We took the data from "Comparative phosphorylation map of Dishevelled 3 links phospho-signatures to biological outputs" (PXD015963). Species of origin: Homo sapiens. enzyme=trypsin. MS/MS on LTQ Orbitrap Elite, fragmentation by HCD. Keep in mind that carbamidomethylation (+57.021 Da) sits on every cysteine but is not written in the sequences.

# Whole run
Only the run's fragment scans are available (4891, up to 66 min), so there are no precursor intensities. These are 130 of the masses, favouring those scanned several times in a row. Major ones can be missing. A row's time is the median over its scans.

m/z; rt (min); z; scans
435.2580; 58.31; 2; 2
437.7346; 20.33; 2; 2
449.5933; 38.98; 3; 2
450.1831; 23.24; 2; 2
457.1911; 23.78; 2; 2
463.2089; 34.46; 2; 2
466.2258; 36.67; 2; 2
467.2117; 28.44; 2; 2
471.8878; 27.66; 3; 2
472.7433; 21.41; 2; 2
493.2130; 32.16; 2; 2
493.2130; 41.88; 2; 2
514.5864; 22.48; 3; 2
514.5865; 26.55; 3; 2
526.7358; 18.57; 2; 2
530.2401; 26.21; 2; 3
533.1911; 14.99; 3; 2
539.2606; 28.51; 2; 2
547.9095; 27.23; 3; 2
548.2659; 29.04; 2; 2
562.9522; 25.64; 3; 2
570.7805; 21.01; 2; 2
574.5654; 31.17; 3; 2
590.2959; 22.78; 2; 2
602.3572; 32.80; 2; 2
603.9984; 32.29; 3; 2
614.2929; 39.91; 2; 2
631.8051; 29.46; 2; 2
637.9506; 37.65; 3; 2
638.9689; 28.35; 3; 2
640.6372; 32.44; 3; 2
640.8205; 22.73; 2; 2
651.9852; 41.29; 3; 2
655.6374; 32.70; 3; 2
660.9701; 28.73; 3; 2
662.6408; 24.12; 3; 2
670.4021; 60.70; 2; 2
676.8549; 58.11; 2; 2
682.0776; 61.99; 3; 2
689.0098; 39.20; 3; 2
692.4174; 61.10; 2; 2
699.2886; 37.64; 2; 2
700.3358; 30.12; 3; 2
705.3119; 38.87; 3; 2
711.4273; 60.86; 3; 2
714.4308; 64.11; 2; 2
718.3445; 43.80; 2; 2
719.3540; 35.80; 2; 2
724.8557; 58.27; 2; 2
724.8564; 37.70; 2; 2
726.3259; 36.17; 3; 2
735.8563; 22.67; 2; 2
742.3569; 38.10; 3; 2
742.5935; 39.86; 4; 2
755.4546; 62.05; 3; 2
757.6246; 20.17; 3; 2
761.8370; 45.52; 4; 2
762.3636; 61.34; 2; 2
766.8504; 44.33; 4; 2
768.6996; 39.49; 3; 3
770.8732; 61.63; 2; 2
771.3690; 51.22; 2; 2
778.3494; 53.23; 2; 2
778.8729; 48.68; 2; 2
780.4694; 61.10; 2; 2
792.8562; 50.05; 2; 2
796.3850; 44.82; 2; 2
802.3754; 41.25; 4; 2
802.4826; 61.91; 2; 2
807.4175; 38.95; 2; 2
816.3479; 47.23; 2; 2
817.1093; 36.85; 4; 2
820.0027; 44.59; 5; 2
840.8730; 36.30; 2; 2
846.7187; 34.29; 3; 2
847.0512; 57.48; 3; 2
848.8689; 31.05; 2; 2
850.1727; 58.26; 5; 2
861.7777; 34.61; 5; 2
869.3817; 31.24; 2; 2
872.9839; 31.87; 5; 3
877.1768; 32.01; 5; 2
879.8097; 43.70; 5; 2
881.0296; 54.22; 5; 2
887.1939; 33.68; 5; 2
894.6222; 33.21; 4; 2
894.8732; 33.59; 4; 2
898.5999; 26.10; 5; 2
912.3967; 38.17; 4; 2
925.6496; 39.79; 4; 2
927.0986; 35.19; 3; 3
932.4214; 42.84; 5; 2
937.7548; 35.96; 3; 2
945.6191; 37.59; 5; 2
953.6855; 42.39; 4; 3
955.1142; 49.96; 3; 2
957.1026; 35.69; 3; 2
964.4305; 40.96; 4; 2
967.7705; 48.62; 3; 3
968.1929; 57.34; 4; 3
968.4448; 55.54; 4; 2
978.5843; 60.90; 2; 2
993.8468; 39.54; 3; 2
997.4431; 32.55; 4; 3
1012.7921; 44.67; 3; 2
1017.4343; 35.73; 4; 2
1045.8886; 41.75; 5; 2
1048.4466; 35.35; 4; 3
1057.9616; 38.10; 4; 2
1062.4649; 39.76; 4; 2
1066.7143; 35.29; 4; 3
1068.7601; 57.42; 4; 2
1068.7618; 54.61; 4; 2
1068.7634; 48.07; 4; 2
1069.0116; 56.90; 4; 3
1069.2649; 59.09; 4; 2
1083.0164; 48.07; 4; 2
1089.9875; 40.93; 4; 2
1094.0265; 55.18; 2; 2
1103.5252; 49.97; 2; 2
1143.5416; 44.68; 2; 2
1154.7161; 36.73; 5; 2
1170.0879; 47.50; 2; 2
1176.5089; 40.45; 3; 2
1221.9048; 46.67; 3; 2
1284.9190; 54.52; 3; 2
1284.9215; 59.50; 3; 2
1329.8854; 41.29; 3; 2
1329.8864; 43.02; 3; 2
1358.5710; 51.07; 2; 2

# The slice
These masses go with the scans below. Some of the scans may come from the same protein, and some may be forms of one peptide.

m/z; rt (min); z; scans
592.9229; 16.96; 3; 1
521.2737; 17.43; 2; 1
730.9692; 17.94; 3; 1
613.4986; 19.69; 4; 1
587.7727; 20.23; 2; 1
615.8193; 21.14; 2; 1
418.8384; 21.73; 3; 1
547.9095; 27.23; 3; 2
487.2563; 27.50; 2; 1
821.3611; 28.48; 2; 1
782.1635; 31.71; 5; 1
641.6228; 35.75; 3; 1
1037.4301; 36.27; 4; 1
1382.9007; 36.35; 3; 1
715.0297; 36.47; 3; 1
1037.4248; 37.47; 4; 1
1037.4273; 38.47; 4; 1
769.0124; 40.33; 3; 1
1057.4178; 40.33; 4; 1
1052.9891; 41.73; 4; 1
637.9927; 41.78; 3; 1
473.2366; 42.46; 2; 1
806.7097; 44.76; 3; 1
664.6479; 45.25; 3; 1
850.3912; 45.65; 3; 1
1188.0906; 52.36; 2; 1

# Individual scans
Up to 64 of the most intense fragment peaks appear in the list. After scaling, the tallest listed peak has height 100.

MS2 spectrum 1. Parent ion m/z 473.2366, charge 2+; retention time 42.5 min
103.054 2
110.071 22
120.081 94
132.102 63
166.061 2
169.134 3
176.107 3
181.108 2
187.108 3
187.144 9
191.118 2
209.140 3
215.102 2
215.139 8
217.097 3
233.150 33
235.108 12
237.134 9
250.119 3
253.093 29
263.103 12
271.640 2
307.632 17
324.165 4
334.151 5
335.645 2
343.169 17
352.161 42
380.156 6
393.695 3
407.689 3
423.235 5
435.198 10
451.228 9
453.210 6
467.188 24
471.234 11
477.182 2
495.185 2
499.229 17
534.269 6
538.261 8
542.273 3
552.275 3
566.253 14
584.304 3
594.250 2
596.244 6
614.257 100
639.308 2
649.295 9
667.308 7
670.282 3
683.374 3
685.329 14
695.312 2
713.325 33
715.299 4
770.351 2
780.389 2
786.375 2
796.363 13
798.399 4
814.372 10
Fragment ions: 132.102 (y1 +L), 233.150 (y2 +T), 584.304 (y5 +HDV), 683.374 (y6 +V), 798.399 (y7 +D), 263.103 (b2 +FD), 499.229 (b4 +VH), 250.119 (b4++), 614.257 (b5 +D), 307.632 (b5++), 713.325 (b6 +V), 814.372 (b7 +T), 407.689 (b7++), 215.139 (y2-H2O), 780.389 (y7-H2O), 596.244 (b5-H2O), 695.312 (b6-H2O), 796.363 (b7-H2O), 235.108 (a2), 471.234 (a4), 685.329 (a6), 786.375 (a7), 187.108 (int. DV-CO), 209.140 (int. VH-CO), 215.102 (int. DV), 237.134 (int. VH), 253.093 (int. HD), 352.161 (int. DVH), 451.228 (int. VHDV), 453.210 (int. HDVT), 467.188 (int. DVHD), 110.071 (immonium H), 120.081 (immonium F)
Sequence: FDVHDVTL - very strong, 99%

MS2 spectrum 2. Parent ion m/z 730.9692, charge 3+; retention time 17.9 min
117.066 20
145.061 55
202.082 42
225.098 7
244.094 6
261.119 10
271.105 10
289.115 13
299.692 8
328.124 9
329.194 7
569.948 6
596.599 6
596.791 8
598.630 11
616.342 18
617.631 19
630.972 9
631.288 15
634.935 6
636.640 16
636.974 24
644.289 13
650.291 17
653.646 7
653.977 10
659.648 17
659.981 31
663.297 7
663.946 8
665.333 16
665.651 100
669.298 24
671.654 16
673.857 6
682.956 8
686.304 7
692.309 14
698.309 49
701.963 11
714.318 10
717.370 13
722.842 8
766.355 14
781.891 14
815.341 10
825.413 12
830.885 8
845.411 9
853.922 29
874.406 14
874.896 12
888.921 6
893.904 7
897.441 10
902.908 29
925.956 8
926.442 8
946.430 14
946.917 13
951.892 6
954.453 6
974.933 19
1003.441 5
Fragment ions: 329.194 (y3 +GPR), 299.692 (y5++ +LR), 714.318 (y11++), 815.341 (y13++ +SD), 951.892 (y16++ +GSE), 663.946 (y17+++ +S), 701.963 (y19+++ +GG), 145.061 (b2 +SG), 202.082 (b3 +G), 289.115 (b4 +S), 596.791 (y10-H3PO4++), 665.333 (y11-H3PO4++), 722.842 (y12-H3PO4++), 766.355 (y13-H3PO4++), 830.885 (y14-H3PO4++), 874.406 (y15-H3PO4++), 902.908 (y16-H3PO4++), 946.430 (y17-H3PO4++), 974.933 (y18-H3PO4++), 1003.441 (y19-H3PO4++), 271.105 (b4-H2O), 328.124 (b5-H2O), 117.066 (a2), 261.119 (a4), 698.309 (p-H3PO4+++)
Sequence: SGGSGSESDHT[Phospho]TRSS[Phospho]LRGPR - very weak, 20% / SGGSGSESDHTT[Phospho]RSS[Phospho]LRGPR - very weak, 20% / SGGSGSESDHT[Phospho]T[Phospho]RSSLRGPR - very weak, 15% / SGGSGSESDHTTRS[Phospho]S[Phospho]LRGPR - very weak, 15%
Localization is not certain.

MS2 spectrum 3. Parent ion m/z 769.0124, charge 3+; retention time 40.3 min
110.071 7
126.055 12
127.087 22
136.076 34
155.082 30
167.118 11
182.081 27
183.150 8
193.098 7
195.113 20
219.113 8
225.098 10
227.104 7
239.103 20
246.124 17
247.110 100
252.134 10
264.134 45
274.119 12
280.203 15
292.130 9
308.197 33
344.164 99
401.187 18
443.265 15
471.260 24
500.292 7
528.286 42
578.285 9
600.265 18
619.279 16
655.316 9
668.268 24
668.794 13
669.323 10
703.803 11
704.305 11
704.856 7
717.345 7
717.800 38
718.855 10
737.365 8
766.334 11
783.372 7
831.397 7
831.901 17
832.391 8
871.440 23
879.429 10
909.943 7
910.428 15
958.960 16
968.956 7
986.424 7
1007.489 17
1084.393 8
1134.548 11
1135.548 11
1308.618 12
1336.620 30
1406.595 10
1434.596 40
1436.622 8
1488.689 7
Fragment ions: 247.110 (y2 +PM), 344.164 (y3 +P), 401.187 (y4 +G), 871.440 (y8), 225.098 (b2 +SH), 600.265 (b5 +HTH), 1084.393 (b9), 668.268 (b12++ +PPG), 1434.596 (b13 +V), 717.800 (b13++), 766.334 (b14++ +P), 986.424 (b9-H3PO4), 619.279 (b12-H3PO4++), 1336.620 (b13-H3PO4), 717.345 (b14-H3PO4++), 1406.595 (a13), 127.087 (int. GP-CO), 155.082 (int. GP), 167.118 (int. PP-CO), 195.113 (int. PP), 252.134 (int. GPP), 308.197 (int. PPL), 471.260 (int. PPLY), 528.286 (int. PPLYG), 110.071 (immonium H), 136.076 (immonium Y)
Sequence: SHHTHPS[Phospho]YGPPGVPPLYGPPM - strong, 90%

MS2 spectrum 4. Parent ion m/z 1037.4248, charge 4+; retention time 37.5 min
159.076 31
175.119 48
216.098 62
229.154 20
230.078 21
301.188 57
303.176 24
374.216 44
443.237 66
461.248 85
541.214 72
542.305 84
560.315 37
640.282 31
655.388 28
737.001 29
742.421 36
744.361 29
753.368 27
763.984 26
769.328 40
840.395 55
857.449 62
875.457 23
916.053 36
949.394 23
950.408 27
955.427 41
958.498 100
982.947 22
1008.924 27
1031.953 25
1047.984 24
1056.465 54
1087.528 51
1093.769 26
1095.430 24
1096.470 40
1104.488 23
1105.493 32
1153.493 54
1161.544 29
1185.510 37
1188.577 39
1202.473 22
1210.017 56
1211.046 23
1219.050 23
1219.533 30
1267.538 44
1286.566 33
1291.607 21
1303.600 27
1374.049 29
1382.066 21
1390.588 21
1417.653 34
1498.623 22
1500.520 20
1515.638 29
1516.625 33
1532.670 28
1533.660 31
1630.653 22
Fragment ions: 175.119 (y1 +R), 303.176 (y2 +Q), 374.216 (y3 +A), 541.214 (y4 +S[Phospho]), 640.282 (y5 +V), 753.368 (y6 +L), 840.395 (y7 +S), 955.427 (y8 +D), 1056.465 (y9 +T), 1185.510 (y10 +E), 1286.566 (y11 +T), 1515.638 (y13 +ND), 1630.653 (y14 +D), 159.076 (b2 +TG), 216.098 (b3 +G), 744.361 (b8), 763.984 (b22+++), 1202.473 (b23++ +N), 916.053 (b26+++ +LDN), 443.237 (y4-H3PO4), 542.305 (y5-H3PO4), 655.388 (y6-H3PO4), 742.421 (y7-H3PO4), 857.449 (y8-H3PO4), 958.498 (y9-H3PO4), 1087.528 (y10-H3PO4), 1188.577 (y11-H3PO4), 1303.600 (y12-H3PO4), 1417.653 (y13-H3PO4), 1498.623 (y13-NH3), 1532.670 (y14-H3PO4), 1291.607 (b13-H3PO4), 1031.953 (b21-H3PO4++), 1096.470 (b22-H3PO4++), 1153.493 (b23-H3PO4++), 1210.017 (b24-H3PO4++), 1267.538 (b25-H3PO4++), 1382.066 (b27-H3PO4++), 230.078 (int. DN)
Sequence: TGGIGDSRPPS[Phospho]FHPHAGGGS[Phospho]QENLDNDTETDSLVS[Phospho]AQR - moderate, 75% / TGGIGDS[Phospho]RPPSFHPHAGGGS[Phospho]QENLDNDTETDSLVS[Phospho]AQR - very weak, 5%
Localization is not certain.

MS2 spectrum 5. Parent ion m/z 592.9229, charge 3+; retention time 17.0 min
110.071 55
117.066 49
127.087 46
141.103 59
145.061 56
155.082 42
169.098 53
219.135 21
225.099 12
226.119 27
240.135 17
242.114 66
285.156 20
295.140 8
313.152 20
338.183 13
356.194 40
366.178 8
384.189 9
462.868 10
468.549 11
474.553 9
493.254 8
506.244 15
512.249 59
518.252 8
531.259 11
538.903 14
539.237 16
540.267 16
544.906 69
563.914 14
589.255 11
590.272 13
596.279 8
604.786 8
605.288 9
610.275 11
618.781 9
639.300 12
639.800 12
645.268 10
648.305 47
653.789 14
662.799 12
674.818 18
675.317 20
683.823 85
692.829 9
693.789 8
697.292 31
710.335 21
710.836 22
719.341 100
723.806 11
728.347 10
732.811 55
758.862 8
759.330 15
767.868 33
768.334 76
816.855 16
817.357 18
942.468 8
Fragment ions: 219.135 (y2 +SL), 356.194 (y3 +H), 493.254 (y4 +H), 589.255 (y9++), 697.292 (y11++ +SE), 732.811 (y12++ +A), 768.334 (y13++ +A), 816.855 (y14++ +P), 544.906 (y14+++), 563.914 (y15+++ +G), 145.061 (b2 +SG), 242.114 (b3 +P), 313.152 (b4 +A), 384.189 (b5 +A), 338.183 (y3-H2O), 942.468 (y8-H3PO4), 540.267 (y9-H3PO4++), 604.786 (y10-H3PO4++), 645.268 (y10-NH3++), 648.305 (y11-H3PO4++), 683.823 (y12-H3PO4++), 723.806 (y12-H2O++), 719.341 (y13-H3PO4++), 759.330 (y13-H2O++), 767.868 (y14-H3PO4++), 295.140 (b4-H2O), 366.178 (b5-H2O), 117.066 (a2), 285.156 (a4), 127.087 (int. GP-CO), 141.103 (int. PA-CO), 155.082 (int. GP), 169.098 (int. PA), 225.099 (int. SH), 226.119 (int. GPA), 240.135 (int. PAA), 110.071 (immonium H), 605.288 (y10-H3PO4++ isotope), 817.357 (y14++ isotope)
Sequence: SGPAASEHS[Phospho]HRSHHSL - moderate, 75% / SGPAASEHSHRS[Phospho]HHSL - very weak, 20%
Localization is not certain.

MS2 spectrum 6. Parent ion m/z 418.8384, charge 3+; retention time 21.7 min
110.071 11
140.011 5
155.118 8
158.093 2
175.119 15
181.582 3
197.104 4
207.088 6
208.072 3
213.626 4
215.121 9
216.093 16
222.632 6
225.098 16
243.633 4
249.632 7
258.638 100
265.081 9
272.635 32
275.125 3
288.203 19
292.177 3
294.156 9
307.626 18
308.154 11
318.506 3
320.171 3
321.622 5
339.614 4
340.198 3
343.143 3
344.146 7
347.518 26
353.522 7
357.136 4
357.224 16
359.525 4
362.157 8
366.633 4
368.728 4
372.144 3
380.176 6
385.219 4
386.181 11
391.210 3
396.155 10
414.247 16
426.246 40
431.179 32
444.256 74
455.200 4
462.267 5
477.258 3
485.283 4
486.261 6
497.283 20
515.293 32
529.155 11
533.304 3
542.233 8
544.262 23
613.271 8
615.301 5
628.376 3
Fragment ions: 175.119 (y1 +R), 288.203 (y2 +L), 455.200 (y3 +S[Phospho]), 542.233 (y4 +S), 613.271 (y5 +A), 225.098 (b2 +SH), 362.157 (b3 +H), 181.582 (b3++), 529.155 (b4 +S[Phospho]), 265.081 (b4++), 321.622 (b5++ +L), 158.093 (y1-NH3), 357.224 (y3-H3PO4), 444.256 (y4-H3PO4), 222.632 (y4-H3PO4++), 515.293 (y5-H3PO4), 628.376 (y6-H3PO4), 207.088 (b2-H2O), 344.146 (b3-H2O), 431.179 (b4-H3PO4), 216.093 (b4-H3PO4++), 544.262 (b5-H3PO4), 272.635 (b5-H3PO4++), 615.301 (b6-H3PO4), 308.154 (b6-H3PO4++), 197.104 (a2), 386.181 (p-H3PO4+++), 275.125 (int. HH), 110.071 (immonium H)
Sequence: SHHS[Phospho]LASS[Phospho]LR - very strong, 99%

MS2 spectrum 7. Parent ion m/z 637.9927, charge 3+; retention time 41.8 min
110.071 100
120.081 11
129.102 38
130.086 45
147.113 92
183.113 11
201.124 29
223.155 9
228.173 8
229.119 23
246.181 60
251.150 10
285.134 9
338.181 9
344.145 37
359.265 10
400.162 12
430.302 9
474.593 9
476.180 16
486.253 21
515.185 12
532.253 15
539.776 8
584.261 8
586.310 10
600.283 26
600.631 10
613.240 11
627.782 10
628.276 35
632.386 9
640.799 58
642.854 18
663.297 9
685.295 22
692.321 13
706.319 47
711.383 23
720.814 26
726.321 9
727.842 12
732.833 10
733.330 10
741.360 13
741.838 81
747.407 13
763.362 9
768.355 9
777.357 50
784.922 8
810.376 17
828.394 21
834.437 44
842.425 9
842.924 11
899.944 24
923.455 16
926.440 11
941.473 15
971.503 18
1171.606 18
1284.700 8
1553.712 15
Fragment ions: 147.113 (y1 +K), 246.181 (y2 +V), 359.265 (y3 +I), 430.302 (y4 +A), 632.386 (y6 +MA), 747.407 (y7 +D), 834.437 (y8 +S), 971.503 (y9 +H), 486.253 (y9++), 1171.606 (y11 +SI), 586.310 (y11++), 1284.700 (y12 +L), 642.854 (y12++), 711.383 (y13++ +H), 784.922 (y14++ +F), 842.425 (y15++ +D), 899.944 (y16++ +D), 229.119 (b2 +LD), 344.145 (b3 +D), 628.276 (b5 +FH), 741.360 (b6 +L), 828.394 (b7 +S), 941.473 (b8 +I), 640.799 (b11++ +HSD), 706.319 (b12++ +M), 741.838 (b13++ +A), 1553.712 (b14 +A), 777.357 (b14++), 129.102 (y1-H2O), 130.086 (y1-NH3), 228.173 (y2-H2O), 810.376 (b7-H2O), 923.455 (b8-H2O), 732.833 (b13-H2O++), 768.355 (b14-H2O++), 201.124 (a2), 223.155 (int. HL-CO), 251.150 (int. HL), 285.134 (int. FH), 338.181 (int. HLS), 400.162 (int. DFH), 515.185 (int. DDFH), 110.071 (immonium H), 120.081 (immonium F), 733.330 (b13-H2O++ isotope), 842.924 (y15++ isotope)
Sequence: LDDFHLSIHSDMAAIVK - very strong, 99%

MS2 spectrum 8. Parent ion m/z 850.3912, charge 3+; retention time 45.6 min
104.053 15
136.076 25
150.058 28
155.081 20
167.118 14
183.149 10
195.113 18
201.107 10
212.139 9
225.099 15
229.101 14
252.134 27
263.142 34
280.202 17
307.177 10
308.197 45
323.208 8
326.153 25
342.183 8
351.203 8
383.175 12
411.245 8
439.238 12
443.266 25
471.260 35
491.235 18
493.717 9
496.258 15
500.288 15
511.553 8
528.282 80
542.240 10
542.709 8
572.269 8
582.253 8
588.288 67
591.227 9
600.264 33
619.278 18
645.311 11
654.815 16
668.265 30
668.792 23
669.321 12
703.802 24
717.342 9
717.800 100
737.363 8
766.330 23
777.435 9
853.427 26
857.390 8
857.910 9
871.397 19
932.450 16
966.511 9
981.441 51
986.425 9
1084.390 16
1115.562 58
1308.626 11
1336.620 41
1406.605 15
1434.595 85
Compared with scan 3, this peptide measures about 244.14 Da heavier. Recurring here: that scan's b2, b5, b9, b12++, b13, b13++ and b14++. Shifted by that mass: that scan's y2 to 491.235 (y4 here), y3 to 588.288 (y5 here), y4 to 645.311 (y6 here), y8 to 1115.562 (y10 here).
Fragment ions: 150.058 (y1 +M), 263.142 (y2 +L), 491.235 (y4 +PM), 588.288 (y5 +P), 645.311 (y6 +G), 1115.562 (y10), 225.099 (b2 +SH), 600.264 (b5 +HTH), 1084.390 (b9), 542.709 (b9++), 591.227 (b10++ +P), 668.265 (b12++ +PG), 1434.595 (b13 +V), 717.800 (b13++), 766.330 (b14++ +P), 871.397 (b16++ +PL), 981.441 (b18++ +YG), 582.253 (b5-H2O), 986.425 (b9-H3PO4), 493.717 (b9-H3PO4++), 542.240 (b10-H3PO4++), 619.278 (b12-H3PO4++), 1336.620 (b13-H3PO4), 717.342 (b14-H3PO4++), 932.450 (b18-H3PO4++), 572.269 (a5), 1406.605 (a13), 155.081 (int. GP), 167.118 (int. PP-CO), 195.113 (int. PP), 201.107 (int. PM-CO), 229.101 (int. PM), 252.134 (int. GPP), 308.197 (int. PPL), 326.153 (int. PPM), 342.183 (int. PML), 351.203 (int. PPGV), 383.175 (int. GPPM), 439.238 (int. PPML), 471.260 (int. PPLY), 528.282 (int. PPLYG), 104.053 (immonium M), 136.076 (immonium Y)
Sequence: SHHTHPS[Phospho]YGPPGVPPLYGPPMLM - very strong, 98%

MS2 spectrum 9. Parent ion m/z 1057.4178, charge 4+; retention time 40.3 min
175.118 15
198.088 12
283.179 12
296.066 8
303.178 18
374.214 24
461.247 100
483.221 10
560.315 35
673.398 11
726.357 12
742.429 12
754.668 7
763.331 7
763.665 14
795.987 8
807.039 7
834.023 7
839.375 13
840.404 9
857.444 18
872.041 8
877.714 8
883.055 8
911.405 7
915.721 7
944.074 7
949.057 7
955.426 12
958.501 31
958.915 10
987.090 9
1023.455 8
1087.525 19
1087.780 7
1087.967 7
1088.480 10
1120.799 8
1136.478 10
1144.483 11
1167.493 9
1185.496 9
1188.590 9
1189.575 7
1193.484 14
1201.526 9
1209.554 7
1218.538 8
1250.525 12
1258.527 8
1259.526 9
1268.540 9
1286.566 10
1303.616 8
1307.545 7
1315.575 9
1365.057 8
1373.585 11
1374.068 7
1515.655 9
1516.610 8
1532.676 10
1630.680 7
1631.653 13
Fragment ions: 175.118 (y1 +R), 303.178 (y2 +Q), 374.214 (y3 +A), 461.247 (y4 +S), 560.315 (y5 +V), 673.398 (y6 +L), 840.404 (y7 +S[Phospho]), 955.426 (y8 +D), 1286.566 (y11 +TET), 1515.655 (y13 +ND), 1630.680 (y14 +D), 296.066 (b3 +T[Phospho]GG), 742.429 (y7-H3PO4), 857.444 (y8-H3PO4), 958.501 (y9-H3PO4), 1087.525 (y10-H3PO4), 1167.493 (y10-H2O), 1188.590 (y11-H3PO4), 1268.540 (y11-H2O), 1303.616 (y12-H3PO4), 1532.676 (y14-H3PO4), 198.088 (b3-H3PO4), 483.221 (b6-H3PO4), 726.357 (b8-H3PO4), 1193.484 (b23-H3PO4++), 1307.545 (b25-H3PO4++)
Sequence: T[Phospho]GGIGDSRPPS[Phospho]FHPHAGGGS[Phospho]QENLDNDTETDS[Phospho]LVSAQR - weak, 60% / T[Phospho]GGIGDS[Phospho]RPPS[Phospho]FHPHAGGGSQENLDNDTETDS[Phospho]LVSAQR - very weak, 15% / T[Phospho]GGIGDS[Phospho]RPPSFHPHAGGGS[Phospho]QENLDNDTETDS[Phospho]LVSAQR - very weak, 15%
Localization is not certain.

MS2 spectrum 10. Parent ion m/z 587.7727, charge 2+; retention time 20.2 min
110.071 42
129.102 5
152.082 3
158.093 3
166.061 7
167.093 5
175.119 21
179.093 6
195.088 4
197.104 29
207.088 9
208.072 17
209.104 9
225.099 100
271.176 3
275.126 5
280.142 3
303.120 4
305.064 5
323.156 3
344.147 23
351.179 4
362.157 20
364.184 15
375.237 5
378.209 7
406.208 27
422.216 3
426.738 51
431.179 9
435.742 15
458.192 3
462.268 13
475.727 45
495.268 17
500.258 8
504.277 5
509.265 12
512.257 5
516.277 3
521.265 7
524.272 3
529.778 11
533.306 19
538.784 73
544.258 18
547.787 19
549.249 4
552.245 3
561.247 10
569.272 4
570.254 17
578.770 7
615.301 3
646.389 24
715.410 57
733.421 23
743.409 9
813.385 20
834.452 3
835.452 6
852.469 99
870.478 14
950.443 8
Compared with scan 6, this peptide measures about 79.96 Da lighter. Recurring here: scan 6's b2, b3 and y1. Shifted by that mass: scan 6's y3 to 375.237, y4 to 462.268, y5 to 533.306.
Fragment ions: 175.119 (y1 +R), 375.237 (y3 +SL), 462.268 (y4 +S), 533.306 (y5 +A), 646.389 (y6 +L), 813.385 (y7 +S[Phospho]), 950.443 (y8 +H), 475.727 (y8++), 544.258 (y9++ +H), 225.099 (b2 +SH), 362.157 (b3 +H), 158.093 (y1-NH3), 271.176 (y2-NH3), 516.277 (y5-NH3), 715.410 (y7-H3PO4), 852.469 (y8-H3PO4), 426.738 (y8-H3PO4++), 495.268 (y9-H3PO4++), 207.088 (b2-H2O), 344.147 (b3-H2O), 431.179 (b4-H3PO4), 615.301 (b6-H3PO4), 197.104 (a2), 538.784 (p-H3PO4++), 578.770 (p-H2O++), 275.126 (int. HH), 305.064 (int. HS[Phospho]), 110.071 (immonium H)
Sequence: SHHS[Phospho]LASSLR - very strong, 99%

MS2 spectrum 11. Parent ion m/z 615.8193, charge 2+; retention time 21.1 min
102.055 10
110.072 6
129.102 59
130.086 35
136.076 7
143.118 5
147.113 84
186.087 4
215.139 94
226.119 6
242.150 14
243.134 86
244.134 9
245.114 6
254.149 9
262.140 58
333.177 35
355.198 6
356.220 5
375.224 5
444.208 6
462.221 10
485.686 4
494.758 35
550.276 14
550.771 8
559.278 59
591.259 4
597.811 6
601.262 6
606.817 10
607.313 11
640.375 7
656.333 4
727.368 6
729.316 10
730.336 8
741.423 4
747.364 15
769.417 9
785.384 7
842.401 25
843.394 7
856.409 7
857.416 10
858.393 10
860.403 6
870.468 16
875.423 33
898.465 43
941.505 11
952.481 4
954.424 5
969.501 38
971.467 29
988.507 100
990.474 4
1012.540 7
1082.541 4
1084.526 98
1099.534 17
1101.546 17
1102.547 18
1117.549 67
Fragment ions: 147.113 (y1 +K), 262.140 (y2 +D), 333.177 (y3 +A), 462.221 (y4 +E), 591.259 (y5 +E), 747.364 (y6 +R), 875.423 (y7 +Q), 988.507 (y8 +L), 494.758 (y8++), 1117.549 (y9 +E), 559.278 (y9++), 243.134 (b2 +IE), 356.220 (b3 +L), 640.375 (b5 +QR), 769.417 (b6 +E), 898.465 (b7 +E), 969.501 (b8 +A), 1084.526 (b9 +D), 129.102 (y1-H2O), 130.086 (y1-NH3), 245.114 (y2-NH3), 444.208 (y4-H2O), 730.336 (y6-NH3), 857.416 (y7-H2O), 858.393 (y7-NH3), 1099.534 (y9-H2O), 550.276 (y9-H2O++), 550.771 (y9-NH3++), 952.481 (b8-NH3), 215.139 (a2), 741.423 (a6), 870.468 (a7), 941.505 (a8), 606.817 (p-H2O++), 607.313 (p-NH3++), 242.150 (int. LQ), 102.055 (immonium E)
Sequence: IELQREEADK - very strong, 99%

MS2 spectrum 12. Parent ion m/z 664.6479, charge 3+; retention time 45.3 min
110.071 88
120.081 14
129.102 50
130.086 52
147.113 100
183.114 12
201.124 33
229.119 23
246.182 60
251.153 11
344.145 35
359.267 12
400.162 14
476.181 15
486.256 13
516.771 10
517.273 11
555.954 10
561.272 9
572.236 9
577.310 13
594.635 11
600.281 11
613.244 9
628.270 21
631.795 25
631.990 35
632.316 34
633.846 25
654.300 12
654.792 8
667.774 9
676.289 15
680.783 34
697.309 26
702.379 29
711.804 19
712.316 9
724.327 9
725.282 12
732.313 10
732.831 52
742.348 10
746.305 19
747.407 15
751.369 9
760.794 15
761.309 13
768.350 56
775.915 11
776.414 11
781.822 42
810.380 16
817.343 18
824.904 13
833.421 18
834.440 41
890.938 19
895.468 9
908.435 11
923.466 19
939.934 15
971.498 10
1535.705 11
Compared with scan 7, the neutral mass is about 79.97 Da heavier. The peaks in common include scan 7's b5, y1, y2, y3, y7, y8, y9 and y9++. Shifted by that mass, divided by the ion's charge: that scan's b11++ to 680.783, b12++ to 746.305, b13++ to 781.822, b14++ to 817.343, y13++ to 751.369.
Fragment ions: 147.113 (y1 +K), 246.182 (y2 +V), 359.267 (y3 +I), 747.407 (y7), 834.440 (y8 +S), 971.498 (y9 +H), 486.256 (y9++), 751.369 (y13++), 824.904 (y14++ +F), 939.934 (y16++ +DD), 229.119 (b2 +LD), 344.145 (b3 +D), 628.270 (b5 +FH), 680.783 (b11++), 746.305 (b12++ +M), 781.822 (b13++ +A), 817.343 (b14++ +A), 129.102 (y1-H2O), 130.086 (y1-NH3), 577.310 (y11-H3PO4++), 633.846 (y12-H3PO4++), 702.379 (y13-H3PO4++), 775.915 (y14-H3PO4++), 833.421 (y15-H3PO4++), 890.938 (y16-H3PO4++), 810.380 (b7-H3PO4), 923.466 (b8-H3PO4), 631.795 (b11-H3PO4++), 697.309 (b12-H3PO4++), 732.831 (b13-H3PO4++), 1535.705 (b14-H3PO4), 768.350 (b14-H3PO4++), 201.124 (a2), 600.281 (a5), 631.990 (p-H3PO4+++), 251.153 (int. HL), 400.162 (int. DFH), 110.071 (immonium H), 120.081 (immonium F), 776.414 (y14-H3PO4++ isotope)
Sequence: LDDFHLS[Phospho]IHSDMAAIVK - very strong, 99%

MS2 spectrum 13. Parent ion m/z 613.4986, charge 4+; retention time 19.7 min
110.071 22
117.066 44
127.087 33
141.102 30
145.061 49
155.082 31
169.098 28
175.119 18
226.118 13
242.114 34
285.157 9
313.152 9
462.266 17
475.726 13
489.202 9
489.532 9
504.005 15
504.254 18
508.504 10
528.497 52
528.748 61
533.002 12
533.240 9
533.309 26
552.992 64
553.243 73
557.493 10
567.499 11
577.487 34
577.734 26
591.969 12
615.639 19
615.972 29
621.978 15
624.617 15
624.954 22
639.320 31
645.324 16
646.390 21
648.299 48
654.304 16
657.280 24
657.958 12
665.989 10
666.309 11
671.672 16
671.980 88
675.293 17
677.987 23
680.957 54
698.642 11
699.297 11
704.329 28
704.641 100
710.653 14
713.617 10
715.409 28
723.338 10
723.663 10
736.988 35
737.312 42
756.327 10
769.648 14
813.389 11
Fragment ions: 175.119 (y1 +R), 462.266 (y4 +SSL), 533.309 (y5 +A), 646.390 (y6 +L), 813.389 (y7 +S[Phospho]), 475.726 (y8++ +H), 713.617 (y17+++), 769.648 (y19+++ +PA), 577.487 (y19++++), 145.061 (b2 +SG), 242.114 (b3 +P), 313.152 (b4 +A), 715.409 (y7-H3PO4), 117.066 (a2), 285.157 (a4), 110.071 (immonium H), 577.734 (y19++++ isotope)
Sequence: SGPAAS[Phospho]EHS[Phospho]HRSHHS[Phospho]LASSLR - very weak, 35% / SGPAAS[Phospho]EHSHRS[Phospho]HHS[Phospho]LASSLR - very weak, 25% / SGPAASEHS[Phospho]HRS[Phospho]HHS[Phospho]LASSLR - very weak, 25%
Localization is not certain.

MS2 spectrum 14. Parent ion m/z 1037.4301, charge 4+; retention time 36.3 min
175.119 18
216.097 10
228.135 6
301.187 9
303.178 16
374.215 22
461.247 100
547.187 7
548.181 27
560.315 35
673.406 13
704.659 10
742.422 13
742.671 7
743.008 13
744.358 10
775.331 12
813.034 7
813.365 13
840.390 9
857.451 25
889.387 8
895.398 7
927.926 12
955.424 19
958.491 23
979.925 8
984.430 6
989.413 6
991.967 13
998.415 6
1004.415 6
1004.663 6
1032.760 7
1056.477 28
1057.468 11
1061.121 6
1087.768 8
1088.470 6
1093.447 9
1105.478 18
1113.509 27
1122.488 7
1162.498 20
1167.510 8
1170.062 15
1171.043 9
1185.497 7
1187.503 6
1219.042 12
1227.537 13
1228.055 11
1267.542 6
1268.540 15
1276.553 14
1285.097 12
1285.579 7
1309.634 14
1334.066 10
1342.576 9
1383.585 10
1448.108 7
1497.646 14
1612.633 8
Fragment ions: 175.119 (y1 +R), 303.178 (y2 +Q), 374.215 (y3 +A), 461.247 (y4 +S), 560.315 (y5 +V), 673.406 (y6 +L), 840.390 (y7 +S[Phospho]), 955.424 (y8 +D), 1056.477 (y9 +T), 1185.497 (y10 +E), 216.097 (b3 +TGG), 744.358 (b8), 1309.634 (b13), 1105.478 (b22++), 1162.498 (b23++ +N), 775.331 (b23+++), 1219.042 (b24++ +L), 813.034 (b24+++), 1276.553 (b25++ +D), 889.387 (b26+++ +N), 742.422 (y7-H3PO4), 857.451 (y8-H3PO4), 958.491 (y9-H3PO4), 1167.510 (y10-H2O), 1268.540 (y11-H3PO4), 1383.585 (y12-H3PO4), 1497.646 (y13-H3PO4), 1612.633 (y14-H3PO4), 927.926 (b20-H3PO4++), 991.967 (b21-H3PO4++), 1113.509 (b23-H3PO4++), 1170.062 (b24-H3PO4++), 1267.542 (b25-H2O++), 228.135 (int. NL), 813.365 (b24+++ isotope)
Sequence: TGGIGDSRPPSFHPHAGGGS[Phospho]QENLDNDT[Phospho]ETDS[Phospho]LVSAQR - moderate, 75% / TGGIGDSRPPSFHPHAGGGS[Phospho]QENLDNDTET[Phospho]DS[Phospho]LVSAQR - very weak, 5%
Localization is not certain.

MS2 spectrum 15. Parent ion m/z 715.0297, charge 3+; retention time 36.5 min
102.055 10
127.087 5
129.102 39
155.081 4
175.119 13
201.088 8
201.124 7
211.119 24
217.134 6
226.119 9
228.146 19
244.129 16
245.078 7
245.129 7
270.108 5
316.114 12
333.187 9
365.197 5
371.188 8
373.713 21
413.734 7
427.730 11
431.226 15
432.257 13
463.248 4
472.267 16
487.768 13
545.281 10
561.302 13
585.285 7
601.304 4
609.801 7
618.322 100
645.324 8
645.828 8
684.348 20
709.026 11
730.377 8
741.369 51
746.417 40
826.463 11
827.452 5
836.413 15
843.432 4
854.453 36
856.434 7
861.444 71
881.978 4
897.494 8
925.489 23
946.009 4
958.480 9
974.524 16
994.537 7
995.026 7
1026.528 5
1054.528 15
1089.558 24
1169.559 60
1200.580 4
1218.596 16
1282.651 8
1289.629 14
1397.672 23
Fragment ions: 175.119 (y1 +R), 333.187 (y3 +SA), 432.257 (y4 +V), 561.302 (y5 +E), 618.322 (y6 +G), 746.417 (y7 +K), 373.713 (y7++), 861.444 (y8 +D), 431.226 (y8++), 974.524 (y9 +I), 487.768 (y9++), 1089.558 (y10 +D), 545.281 (y10++), 1218.596 (y11 +E), 609.801 (y11++), 1289.629 (y12 +A), 645.324 (y12++), 730.377 (y14++ +GL), 836.413 (y16++ +PD), 958.480 (y18++ +PF), 228.146 (b2 +AR), 472.267 (b4 +PF), 684.348 (b6 +PD), 741.369 (b7 +G), 371.188 (b7++), 854.453 (b8 +L), 427.730 (b8++), 925.489 (b9 +A), 463.248 (b9++), 1054.528 (b10 +E), 1169.559 (b11 +D), 585.285 (b11++), 1282.651 (b12 +I), 1397.672 (b13 +D), 365.197 (y7-NH3++), 843.432 (y8-H2O), 1200.580 (y11-H2O), 211.119 (b2-NH3), 826.463 (a8), 897.494 (a9), 709.026 (p-H2O+++), 201.088 (int. AE), 217.134 (int. PF-CO), 244.129 (int. DK), 245.078 (int. ED), 245.129 (int. PF), 270.108 (int. PDG), 316.114 (int. AED), 102.055 (immonium E), 645.828 (y12++ isotope)
Sequence: ARPFPDGLAEDIDKGEVSAR - very strong, 99%

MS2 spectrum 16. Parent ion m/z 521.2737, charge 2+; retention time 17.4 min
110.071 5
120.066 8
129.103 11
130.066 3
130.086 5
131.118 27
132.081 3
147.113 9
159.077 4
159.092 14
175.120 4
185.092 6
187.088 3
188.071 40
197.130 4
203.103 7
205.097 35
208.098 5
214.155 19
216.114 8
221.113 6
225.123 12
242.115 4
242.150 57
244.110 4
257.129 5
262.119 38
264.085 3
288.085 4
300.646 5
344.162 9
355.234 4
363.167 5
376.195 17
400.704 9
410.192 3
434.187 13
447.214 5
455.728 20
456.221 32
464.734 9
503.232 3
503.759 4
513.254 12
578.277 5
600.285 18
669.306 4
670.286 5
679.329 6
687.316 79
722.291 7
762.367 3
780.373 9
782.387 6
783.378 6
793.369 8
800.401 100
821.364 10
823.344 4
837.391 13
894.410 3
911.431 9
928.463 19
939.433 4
Fragment ions: 175.120 (y1 +R), 376.195 (y4 +GGS), 513.254 (y5 +H), 257.129 (y5++), 600.285 (y6 +S), 300.646 (y6++), 687.316 (y7 +S), 344.162 (y7++), 800.401 (y8 +I), 400.704 (y8++), 928.463 (y9 +Q), 464.734 (y9++), 242.150 (b2 +IQ), 355.234 (b3 +I), 669.306 (y7-H2O), 670.286 (y7-NH3), 782.387 (y8-H2O), 783.378 (y8-NH3), 911.431 (y9-NH3), 455.728 (y9-H2O++), 456.221 (y9-NH3++), 225.123 (b2-NH3), 214.155 (a2), 110.071 (immonium H)
Sequence: IQISSHGGSR - very strong, 99%

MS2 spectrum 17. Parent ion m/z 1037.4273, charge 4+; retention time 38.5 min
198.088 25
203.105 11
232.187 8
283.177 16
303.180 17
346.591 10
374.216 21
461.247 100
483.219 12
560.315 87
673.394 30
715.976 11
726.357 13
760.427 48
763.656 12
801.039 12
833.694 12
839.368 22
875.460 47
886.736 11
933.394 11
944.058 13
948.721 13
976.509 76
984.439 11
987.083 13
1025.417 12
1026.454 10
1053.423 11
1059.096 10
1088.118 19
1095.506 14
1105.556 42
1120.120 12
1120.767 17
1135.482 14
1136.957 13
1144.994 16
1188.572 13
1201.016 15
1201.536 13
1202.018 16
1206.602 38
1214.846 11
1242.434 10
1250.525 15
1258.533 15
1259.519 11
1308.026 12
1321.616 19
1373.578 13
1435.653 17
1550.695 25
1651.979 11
Fragment ions: 303.180 (y2 +QR), 374.216 (y3 +A), 461.247 (y4 +S), 560.315 (y5 +V), 673.394 (y6 +L), 760.427 (y7 +S), 875.460 (y8 +D), 976.509 (y9 +T), 1105.556 (y10 +E), 1206.602 (y11 +T), 1321.616 (y12 +D), 1435.653 (y13 +N), 1550.695 (y14 +D), 1188.572 (y11-H2O), 198.088 (b3-H3PO4), 483.219 (b6-H3PO4), 726.357 (b8-H3PO4)
Sequence: T[Phospho]GGIGDSRPPS[Phospho]FHPHAGGGS[Phospho]QENLDNDTETDSLVSAQR - weak, 55% / T[Phospho]GGIGDS[Phospho]RPPS[Phospho]FHPHAGGGSQENLDNDTETDSLVSAQR - very weak, 15% / T[Phospho]GGIGDS[Phospho]RPPSFHPHAGGGS[Phospho]QENLDNDTETDSLVSAQR - very weak, 10% / TGGIGDS[Phospho]RPPS[Phospho]FHPHAGGGS[Phospho]QENLDNDTETDSLVSAQR - very weak, 5%
Localization is not certain.

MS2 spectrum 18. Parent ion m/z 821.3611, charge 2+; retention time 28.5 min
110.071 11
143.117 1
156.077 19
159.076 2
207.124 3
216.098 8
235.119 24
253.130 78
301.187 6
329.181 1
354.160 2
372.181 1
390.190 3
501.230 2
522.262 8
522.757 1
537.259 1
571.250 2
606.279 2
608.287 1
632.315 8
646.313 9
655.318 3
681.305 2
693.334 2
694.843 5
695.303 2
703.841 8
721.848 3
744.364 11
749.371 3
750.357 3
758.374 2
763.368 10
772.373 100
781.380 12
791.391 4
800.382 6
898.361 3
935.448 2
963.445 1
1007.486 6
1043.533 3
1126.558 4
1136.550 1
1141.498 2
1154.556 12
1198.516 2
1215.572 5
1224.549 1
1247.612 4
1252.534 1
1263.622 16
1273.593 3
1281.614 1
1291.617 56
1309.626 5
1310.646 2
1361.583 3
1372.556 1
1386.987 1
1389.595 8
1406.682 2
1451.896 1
Fragment ions: 156.077 (y1 +H), 253.130 (y2 +P), 390.190 (y3 +H), 537.259 (y4 +F), 898.361 (y7 +PPS[Phospho]), 1141.498 (y9 +SR), 571.250 (y9++), 159.076 (b2 +TG), 216.098 (b3 +G), 329.181 (b4 +I), 501.230 (b6 +GD), 744.364 (b8 +SR), 1252.534 (b12), 1389.595 (b13 +H), 695.303 (b13++), 235.119 (y2-H2O), 372.181 (y3-H2O), 606.279 (y5-H3PO4), 800.382 (y7-H3PO4), 522.262 (y9-H3PO4++), 1215.572 (y11-H3PO4), 608.287 (y11-H3PO4++), 693.334 (y13-H3PO4++), 721.848 (y14-H3PO4++), 1007.486 (b11-H3PO4), 1154.556 (b12-H3PO4), 1291.617 (b13-H3PO4), 646.313 (b13-H3PO4++), 694.843 (b14-H3PO4++), 301.187 (a4), 1224.549 (a12), 772.373 (p-H3PO4++), 110.071 (immonium H)
Sequence: TGGIGDSRPPS[Phospho]FHPH - very strong, 99%

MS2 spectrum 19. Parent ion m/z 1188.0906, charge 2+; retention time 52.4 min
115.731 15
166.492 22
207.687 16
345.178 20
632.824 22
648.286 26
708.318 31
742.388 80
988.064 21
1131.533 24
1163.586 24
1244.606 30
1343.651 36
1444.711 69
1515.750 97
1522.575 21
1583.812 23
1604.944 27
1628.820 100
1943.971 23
Fragment ions: 742.388 (y6), 1131.533 (y9 +EEM), 1244.606 (y10 +L), 1343.651 (y11 +V), 1444.711 (y12 +T), 1515.750 (y13 +A), 1628.820 (y14 +L), 1943.971 (y17 +TDV), 345.178 (b4), 648.286 (b7 +STD)
Sequence: SSVASTDVLATVLEEMPPFPER - strong, 90%

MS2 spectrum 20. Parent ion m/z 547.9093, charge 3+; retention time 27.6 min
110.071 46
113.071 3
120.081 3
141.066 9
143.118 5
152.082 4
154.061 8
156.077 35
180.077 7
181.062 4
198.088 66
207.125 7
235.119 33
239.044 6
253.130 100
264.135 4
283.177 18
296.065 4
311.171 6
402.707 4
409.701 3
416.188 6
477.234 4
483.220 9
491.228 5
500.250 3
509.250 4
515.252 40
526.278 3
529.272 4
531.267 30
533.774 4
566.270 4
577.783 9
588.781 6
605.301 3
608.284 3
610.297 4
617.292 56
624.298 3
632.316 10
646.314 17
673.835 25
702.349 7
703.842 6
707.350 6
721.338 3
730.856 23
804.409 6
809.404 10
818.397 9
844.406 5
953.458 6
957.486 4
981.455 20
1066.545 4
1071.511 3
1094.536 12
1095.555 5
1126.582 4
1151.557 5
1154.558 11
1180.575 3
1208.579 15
Fragment ions: 156.077 (y1 +H), 253.130 (y2 +P), 721.338 (y6), 818.397 (y7 +P), 409.701 (y7++), 531.267 (y9++ +SR), 588.781 (y10++ +D), 617.292 (y11++ +G), 673.835 (y12++ +I), 702.349 (y13++ +G), 730.856 (y14++ +G), 239.044 (b2 +T[Phospho]G), 296.065 (b3 +G), 235.119 (y2-H2O), 608.284 (y11-H2O++), 141.066 (b2-H3PO4), 198.088 (b3-H3PO4), 311.171 (b4-H3PO4), 483.220 (b6-H3PO4), 1154.558 (b12-H3PO4), 577.783 (b12-H3PO4++), 646.314 (b13-H3PO4++), 515.252 (p-H3PO4+++), 416.188 (int. GDSR), 566.270 (int. PPSFH), 110.071 (immonium H), 120.081 (immonium F)
Sequence: T[Phospho]GGIGDSRPPSFHPH - very strong, 99%

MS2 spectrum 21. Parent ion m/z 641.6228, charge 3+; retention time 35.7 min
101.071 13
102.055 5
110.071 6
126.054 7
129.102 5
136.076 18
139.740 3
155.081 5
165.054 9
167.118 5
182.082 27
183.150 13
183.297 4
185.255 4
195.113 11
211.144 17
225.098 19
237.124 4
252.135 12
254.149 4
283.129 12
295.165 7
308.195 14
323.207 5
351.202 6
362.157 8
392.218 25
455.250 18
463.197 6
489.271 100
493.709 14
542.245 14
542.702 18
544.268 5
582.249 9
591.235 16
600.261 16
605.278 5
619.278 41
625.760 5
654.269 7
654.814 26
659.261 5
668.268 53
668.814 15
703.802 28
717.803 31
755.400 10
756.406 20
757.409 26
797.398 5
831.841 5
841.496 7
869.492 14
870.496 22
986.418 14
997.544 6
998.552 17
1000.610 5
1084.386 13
Compared with scan 3, the neutral mass is about 382.17 Da lighter. The peaks in common include that scan's b2, b5, b9, b12++ and b13++. Moved by the same mass: scan 3's y8 to 489.271 (y4 here).
Fragment ions: 182.082 (y1 +Y), 295.165 (y2 +L), 392.218 (y3 +P), 489.271 (y4 +P), 225.098 (b2 +SH), 362.157 (b3 +H), 463.197 (b4 +T), 600.261 (b5 +H), 1084.386 (b9), 542.702 (b9++), 591.235 (b10++ +P), 668.268 (b12++ +PG), 717.803 (b13++ +V), 582.249 (b5-H2O), 986.418 (b9-H3PO4), 493.709 (b9-H3PO4++), 542.245 (b10-H3PO4++), 619.278 (b12-H3PO4++), 659.261 (b12-H2O++), 668.814 (b13-H3PO4++), 155.081 (int. GP), 167.118 (int. PP-CO), 183.150 (int. PL-CO), 195.113 (int. PP), 211.144 (int. PL), 252.135 (int. GPP), 254.149 (int. PGV), 308.195 (int. PPL), 351.202 (int. PPGV), 110.071 (immonium H), 136.076 (immonium Y)
Sequence: SHHTHPS[Phospho]YGPPGVPPLY - very strong, 98%

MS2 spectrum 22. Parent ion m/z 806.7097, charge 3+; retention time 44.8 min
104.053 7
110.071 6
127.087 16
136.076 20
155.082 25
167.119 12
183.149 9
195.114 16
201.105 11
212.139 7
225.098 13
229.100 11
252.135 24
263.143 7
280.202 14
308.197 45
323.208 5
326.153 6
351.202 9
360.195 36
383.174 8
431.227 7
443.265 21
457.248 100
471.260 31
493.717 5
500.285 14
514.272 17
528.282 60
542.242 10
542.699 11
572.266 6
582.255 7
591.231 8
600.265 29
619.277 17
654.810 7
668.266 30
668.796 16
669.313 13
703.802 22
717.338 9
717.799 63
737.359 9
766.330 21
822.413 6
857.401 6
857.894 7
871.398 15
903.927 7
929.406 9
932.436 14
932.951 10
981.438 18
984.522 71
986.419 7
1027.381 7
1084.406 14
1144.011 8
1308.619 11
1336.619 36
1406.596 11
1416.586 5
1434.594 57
Against scan 3, this peptide measures about 113.09 Da heavier. Recurring here: scan 3's b2, b5, b9, b12++, b13, b13++ and b14++. Moved by the same mass: scan 3's y2 to 360.195 (y3 here), y3 to 457.248 (y4 here), y4 to 514.272 (y5 here), y8 to 984.522 (y9 here).
Fragment ions: 263.143 (y2 +ML), 360.195 (y3 +P), 457.248 (y4 +P), 514.272 (y5 +G), 984.522 (y9), 225.098 (b2 +SH), 600.265 (b5 +HTH), 1027.381 (b8 +PS[Phospho]Y), 1084.406 (b9 +G), 542.699 (b9++), 591.231 (b10++ +P), 668.266 (b12++ +PG), 1434.594 (b13 +V), 717.799 (b13++), 766.330 (b14++ +P), 871.398 (b16++ +PL), 981.438 (b18++ +YG), 1144.011 (b21++ +PPM), 582.255 (b5-H2O), 929.406 (b8-H3PO4), 986.419 (b9-H3PO4), 493.717 (b9-H3PO4++), 542.242 (b10-H3PO4++), 619.277 (b12-H3PO4++), 1336.619 (b13-H3PO4), 1416.586 (b13-H2O), 717.338 (b14-H3PO4++), 822.413 (b16-H3PO4++), 572.266 (a5), 1406.596 (a13), 127.087 (int. GP-CO), 155.082 (int. GP), 167.119 (int. PP-CO), 195.114 (int. PP), 201.105 (int. PM-CO), 229.100 (int. PM), 252.135 (int. GPP), 308.197 (int. PPL), 326.153 (int. PPM), 351.202 (int. PPGV), 383.174 (int. GPPM), 431.227 (int. PLYG), 471.260 (int. PPLY), 528.282 (int. PPLYG), 104.053 (immonium M), 110.071 (immonium H), 136.076 (immonium Y)
Sequence: SHHTHPS[Phospho]YGPPGVPPLYGPPML - strong, 95%

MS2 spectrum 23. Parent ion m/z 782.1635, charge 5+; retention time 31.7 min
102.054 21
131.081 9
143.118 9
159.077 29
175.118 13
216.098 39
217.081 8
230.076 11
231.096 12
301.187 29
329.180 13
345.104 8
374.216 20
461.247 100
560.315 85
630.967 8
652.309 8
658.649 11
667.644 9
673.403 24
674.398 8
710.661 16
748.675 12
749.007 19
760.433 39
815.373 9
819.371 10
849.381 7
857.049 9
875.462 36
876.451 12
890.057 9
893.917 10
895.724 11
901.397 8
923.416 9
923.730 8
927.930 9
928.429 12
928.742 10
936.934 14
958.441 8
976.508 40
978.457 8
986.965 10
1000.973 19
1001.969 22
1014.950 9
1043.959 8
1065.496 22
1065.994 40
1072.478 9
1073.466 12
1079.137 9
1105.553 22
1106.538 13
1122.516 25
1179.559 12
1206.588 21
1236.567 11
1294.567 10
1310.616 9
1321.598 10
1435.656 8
Against scan 18, this peptide measures about 2265.07 Da heavier. Shared peaks include that scan's b2, b3 and b4.
Fragment ions: 175.118 (y1 +R), 374.216 (y3 +AQ), 461.247 (y4 +S), 560.315 (y5 +V), 673.403 (y6 +L), 760.433 (y7 +S), 875.462 (y8 +D), 976.508 (y9 +T), 1105.553 (y10 +E), 1206.588 (y11 +T), 1321.598 (y12 +D), 1435.656 (y13 +N), 159.077 (b2 +TG), 216.098 (b3 +G), 329.180 (b4 +I), 936.934 (b20++), 1000.973 (b21++ +Q), 667.644 (b21+++), 1065.496 (b22++ +E), 710.661 (b22+++), 1122.516 (b23++ +N), 748.675 (b23+++), 1236.567 (b25++ +LD), 652.309 (y12-H2O++), 927.930 (b20-H2O++), 928.429 (b20-NH3++), 131.081 (a2), 301.187 (a4), 217.081 (int. DT), 230.076 (int. DN), 231.096 (int. TE), 345.104 (int. DND), 102.054 (immonium E), 749.007 (b23+++ isotope), 1065.994 (b22++ isotope)
Sequence: TGGIGDSRPPSFHPHAGGGSQENLDNDTETDSLVSAQR - very strong, 99%

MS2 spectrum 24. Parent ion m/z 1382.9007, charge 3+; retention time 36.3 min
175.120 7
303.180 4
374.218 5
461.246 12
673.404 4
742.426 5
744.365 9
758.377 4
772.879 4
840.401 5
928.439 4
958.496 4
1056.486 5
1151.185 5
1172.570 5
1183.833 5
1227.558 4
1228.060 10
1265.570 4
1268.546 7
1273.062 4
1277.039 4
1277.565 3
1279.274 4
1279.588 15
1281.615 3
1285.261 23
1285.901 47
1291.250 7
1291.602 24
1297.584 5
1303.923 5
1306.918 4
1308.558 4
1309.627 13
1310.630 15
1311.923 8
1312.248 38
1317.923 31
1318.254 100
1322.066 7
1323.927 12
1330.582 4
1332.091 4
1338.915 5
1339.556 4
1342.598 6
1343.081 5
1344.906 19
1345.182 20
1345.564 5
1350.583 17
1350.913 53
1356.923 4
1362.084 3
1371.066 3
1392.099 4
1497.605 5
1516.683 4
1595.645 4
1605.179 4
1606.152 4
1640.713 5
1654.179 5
Relative to scan 23, the neutral mass is about 239.90 Da heavier. Shared peaks include that scan's y1, y3, y4 and y6.
Fragment ions: 175.120 (y1 +R), 303.180 (y2 +Q), 374.218 (y3 +A), 461.246 (y4 +S), 673.404 (y6 +LV), 840.401 (y7 +S[Phospho]), 1056.486 (y9 +TD), 744.365 (b8), 1172.570 (b12), 1309.627 (b13 +H), 1654.179 (b31++), 742.426 (y7-H3PO4), 958.496 (y9-H3PO4), 1268.546 (y11-H3PO4), 1497.605 (y13-H3PO4), 1291.602 (b13-H2O), 1227.558 (b25-H3PO4++), 1605.179 (b31-H3PO4++), 1228.060 (b25-H3PO4++ isotope), 1310.630 (b13 isotope)
Sequence: TGGIGDSRPPSFHPHAGGGS[Phospho]QENLDNDT[Phospho]ETDS[Phospho]LVSAQR - weak, 60% / TGGIGDSRPPSFHPHAGGGS[Phospho]QENLDNDTET[Phospho]DS[Phospho]LVSAQR - very weak, 10%
Localization is not certain.

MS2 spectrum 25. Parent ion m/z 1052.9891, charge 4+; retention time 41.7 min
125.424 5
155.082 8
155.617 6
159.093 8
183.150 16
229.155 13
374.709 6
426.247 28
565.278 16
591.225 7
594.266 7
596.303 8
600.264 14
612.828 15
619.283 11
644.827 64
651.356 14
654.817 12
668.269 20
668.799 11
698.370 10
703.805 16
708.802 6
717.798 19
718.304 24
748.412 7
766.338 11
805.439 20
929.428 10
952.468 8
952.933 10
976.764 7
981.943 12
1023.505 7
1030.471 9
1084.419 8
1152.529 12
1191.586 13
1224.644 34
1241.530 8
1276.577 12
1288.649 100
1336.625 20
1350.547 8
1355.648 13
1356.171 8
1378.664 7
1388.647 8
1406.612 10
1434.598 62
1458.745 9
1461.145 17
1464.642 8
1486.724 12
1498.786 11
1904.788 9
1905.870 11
Fragment ions: 426.247 (y4), 651.356 (y7 +PGA), 748.412 (y8 +P), 374.709 (y8++), 805.439 (y9 +G), 600.264 (b5), 591.225 (b10++), 668.269 (b12++ +PG), 1434.598 (b13 +V), 717.798 (b13++), 766.338 (b14++ +P), 708.802 (b13-H2O++), 1406.612 (a13), 565.278 (int. PPPAAM), 718.304 (b13++ isotope)
Sequence: SHHTHPSY[Phospho]GPPGVPPLY[Phospho]GPPMLMMPPPPAAMGPPGAPPGR picked at isotope +1 - weak, 60% / SHHTHPS[Phospho]YGPPGVPPLY[Phospho]GPPMLMMPPPPAAMGPPGAPPGR picked at isotope +1 - very weak, 30%
Localization is not certain.

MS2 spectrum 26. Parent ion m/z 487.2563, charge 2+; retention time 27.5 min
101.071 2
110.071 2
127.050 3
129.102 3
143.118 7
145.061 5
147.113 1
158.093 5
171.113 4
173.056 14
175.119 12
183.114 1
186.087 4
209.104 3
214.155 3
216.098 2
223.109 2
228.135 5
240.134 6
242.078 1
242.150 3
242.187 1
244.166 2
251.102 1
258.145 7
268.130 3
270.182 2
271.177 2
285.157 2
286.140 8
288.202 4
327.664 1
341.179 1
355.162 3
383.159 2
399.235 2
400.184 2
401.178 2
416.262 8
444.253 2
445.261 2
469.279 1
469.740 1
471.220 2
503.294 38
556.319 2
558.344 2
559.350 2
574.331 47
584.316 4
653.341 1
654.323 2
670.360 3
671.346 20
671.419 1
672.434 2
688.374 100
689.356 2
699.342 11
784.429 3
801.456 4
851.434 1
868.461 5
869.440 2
Fragment ions: 175.119 (y1 +R), 288.202 (y2 +I), 416.262 (y3 +Q), 503.294 (y4 +S), 574.331 (y5 +A), 688.374 (y6 +N), 801.456 (y7 +L), 173.056 (b2 +DG), 286.140 (b3 +L), 400.184 (b4 +N), 471.220 (b5 +A), 158.093 (y1-NH3), 271.177 (y2-NH3), 399.235 (y3-NH3), 556.319 (y5-H2O), 670.360 (y6-H2O), 671.346 (y6-NH3), 784.429 (y7-NH3), 268.130 (b3-H2O), 383.159 (b4-NH3), 145.061 (a2), 258.145 (a3), 143.118 (int. GL-CO), 171.113 (int. GL), 186.087 (int. NA), 214.155 (int. QI-CO), 216.098 (int. SQ), 228.135 (int. LN), 242.150 (int. QI), 285.157 (int. GLN), 401.178 (int. NASQ), 101.071 (immonium Q)
Sequence: DGLNASQIR - very strong, 99%

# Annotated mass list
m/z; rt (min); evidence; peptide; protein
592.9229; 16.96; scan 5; SGPAASEHS[Phospho]HRSHHSL (site uncertain); DVL3
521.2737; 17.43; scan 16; IQISSHGGSR; ERCC3
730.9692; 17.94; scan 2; SGGSGSESDHT[Phospho]TRSS[Phospho]LRGPR (only a guess); DVL3, if the peptide is right
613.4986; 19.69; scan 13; SGPAAS[Phospho]EHS[Phospho]HRSHHS[Phospho]LASSLR (site uncertain); DVL3
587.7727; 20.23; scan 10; SHHS[Phospho]LASSLR; DVL3
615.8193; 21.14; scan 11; IELQREEADK; HNRNPUL1
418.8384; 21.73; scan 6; SHHS[Phospho]LASS[Phospho]LR; DVL3
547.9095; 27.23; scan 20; T[Phospho]GGIGDSRPPSFHPH; DVL3
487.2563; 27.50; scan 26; DGLNASQIR; HSP90B1
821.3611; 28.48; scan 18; TGGIGDSRPPS[Phospho]FHPH; DVL3
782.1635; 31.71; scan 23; TGGIGDSRPPSFHPHAGGGSQENLDNDTETDSLVSAQR; DVL3
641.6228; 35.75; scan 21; SHHTHPS[Phospho]YGPPGVPPLY; DVL3
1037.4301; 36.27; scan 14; TGGIGDSRPPSFHPHAGGGS[Phospho]QENLDNDT[Phospho]ETDS[Phospho]LVSAQR (uncertain); DVL3, if the peptide is right
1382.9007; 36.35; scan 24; TGGIGDSRPPSFHPHAGGGS[Phospho]QENLDNDT[Phospho]ETDS[Phospho]LVSAQR (uncertain); DVL3, if the peptide is right
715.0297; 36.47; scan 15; ARPFPDGLAEDIDKGEVSAR; EEF2
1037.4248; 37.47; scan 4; TGGIGDSRPPS[Phospho]FHPHAGGGS[Phospho]QENLDNDTETDSLVS[Phospho]AQR (uncertain); DVL3, if the peptide is right
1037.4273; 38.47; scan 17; T[Phospho]GGIGDSRPPS[Phospho]FHPHAGGGS[Phospho]QENLDNDTETDSLVSAQR (site uncertain); DVL3
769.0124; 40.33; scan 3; SHHTHPS[Phospho]YGPPGVPPLYGPPM; DVL3
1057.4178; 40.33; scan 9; T[Phospho]GGIGDSRPPS[Phospho]FHPHAGGGS[Phospho]QENLDNDTETDS[Phospho]LVSAQR (site uncertain); DVL3
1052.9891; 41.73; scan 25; SHHTHPSY[Phospho]GPPGVPPLY[Phospho]GPPMLMMPPPPAAMGPPGAPPGR picked at isotope +1 (site uncertain); DVL3
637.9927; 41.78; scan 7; LDDFHLSIHSDMAAIVK; DVL3
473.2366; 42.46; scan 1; FDVHDVTL; EEF2
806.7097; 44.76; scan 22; SHHTHPS[Phospho]YGPPGVPPLYGPPML; DVL3
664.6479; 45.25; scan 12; LDDFHLS[Phospho]IHSDMAAIVK; DVL3
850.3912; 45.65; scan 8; SHHTHPS[Phospho]YGPPGVPPLYGPPMLM; DVL3
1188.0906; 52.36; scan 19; SSVASTDVLATVLEEMPPFPER; AP2A1

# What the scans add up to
- Scans 1 and 15: 2 peptides of Elongation factor 2 (EEF2, P13639). These scans cover residues 606-625 and 702-709 of its 858 residues.
- Scans 3, 5, 6, 7, 8, 9, 10, 12, 13, 17, 18, 20, 21, 22, 23 and 25: 11 peptides of Segment polarity protein dishevelled homolog DVL-3 (DVL3, Q92997). These scans cover residues 106-143, 401-417 and 625-685 of its 716 residues. Scans 2, 4, 14 and 24 may belong here too.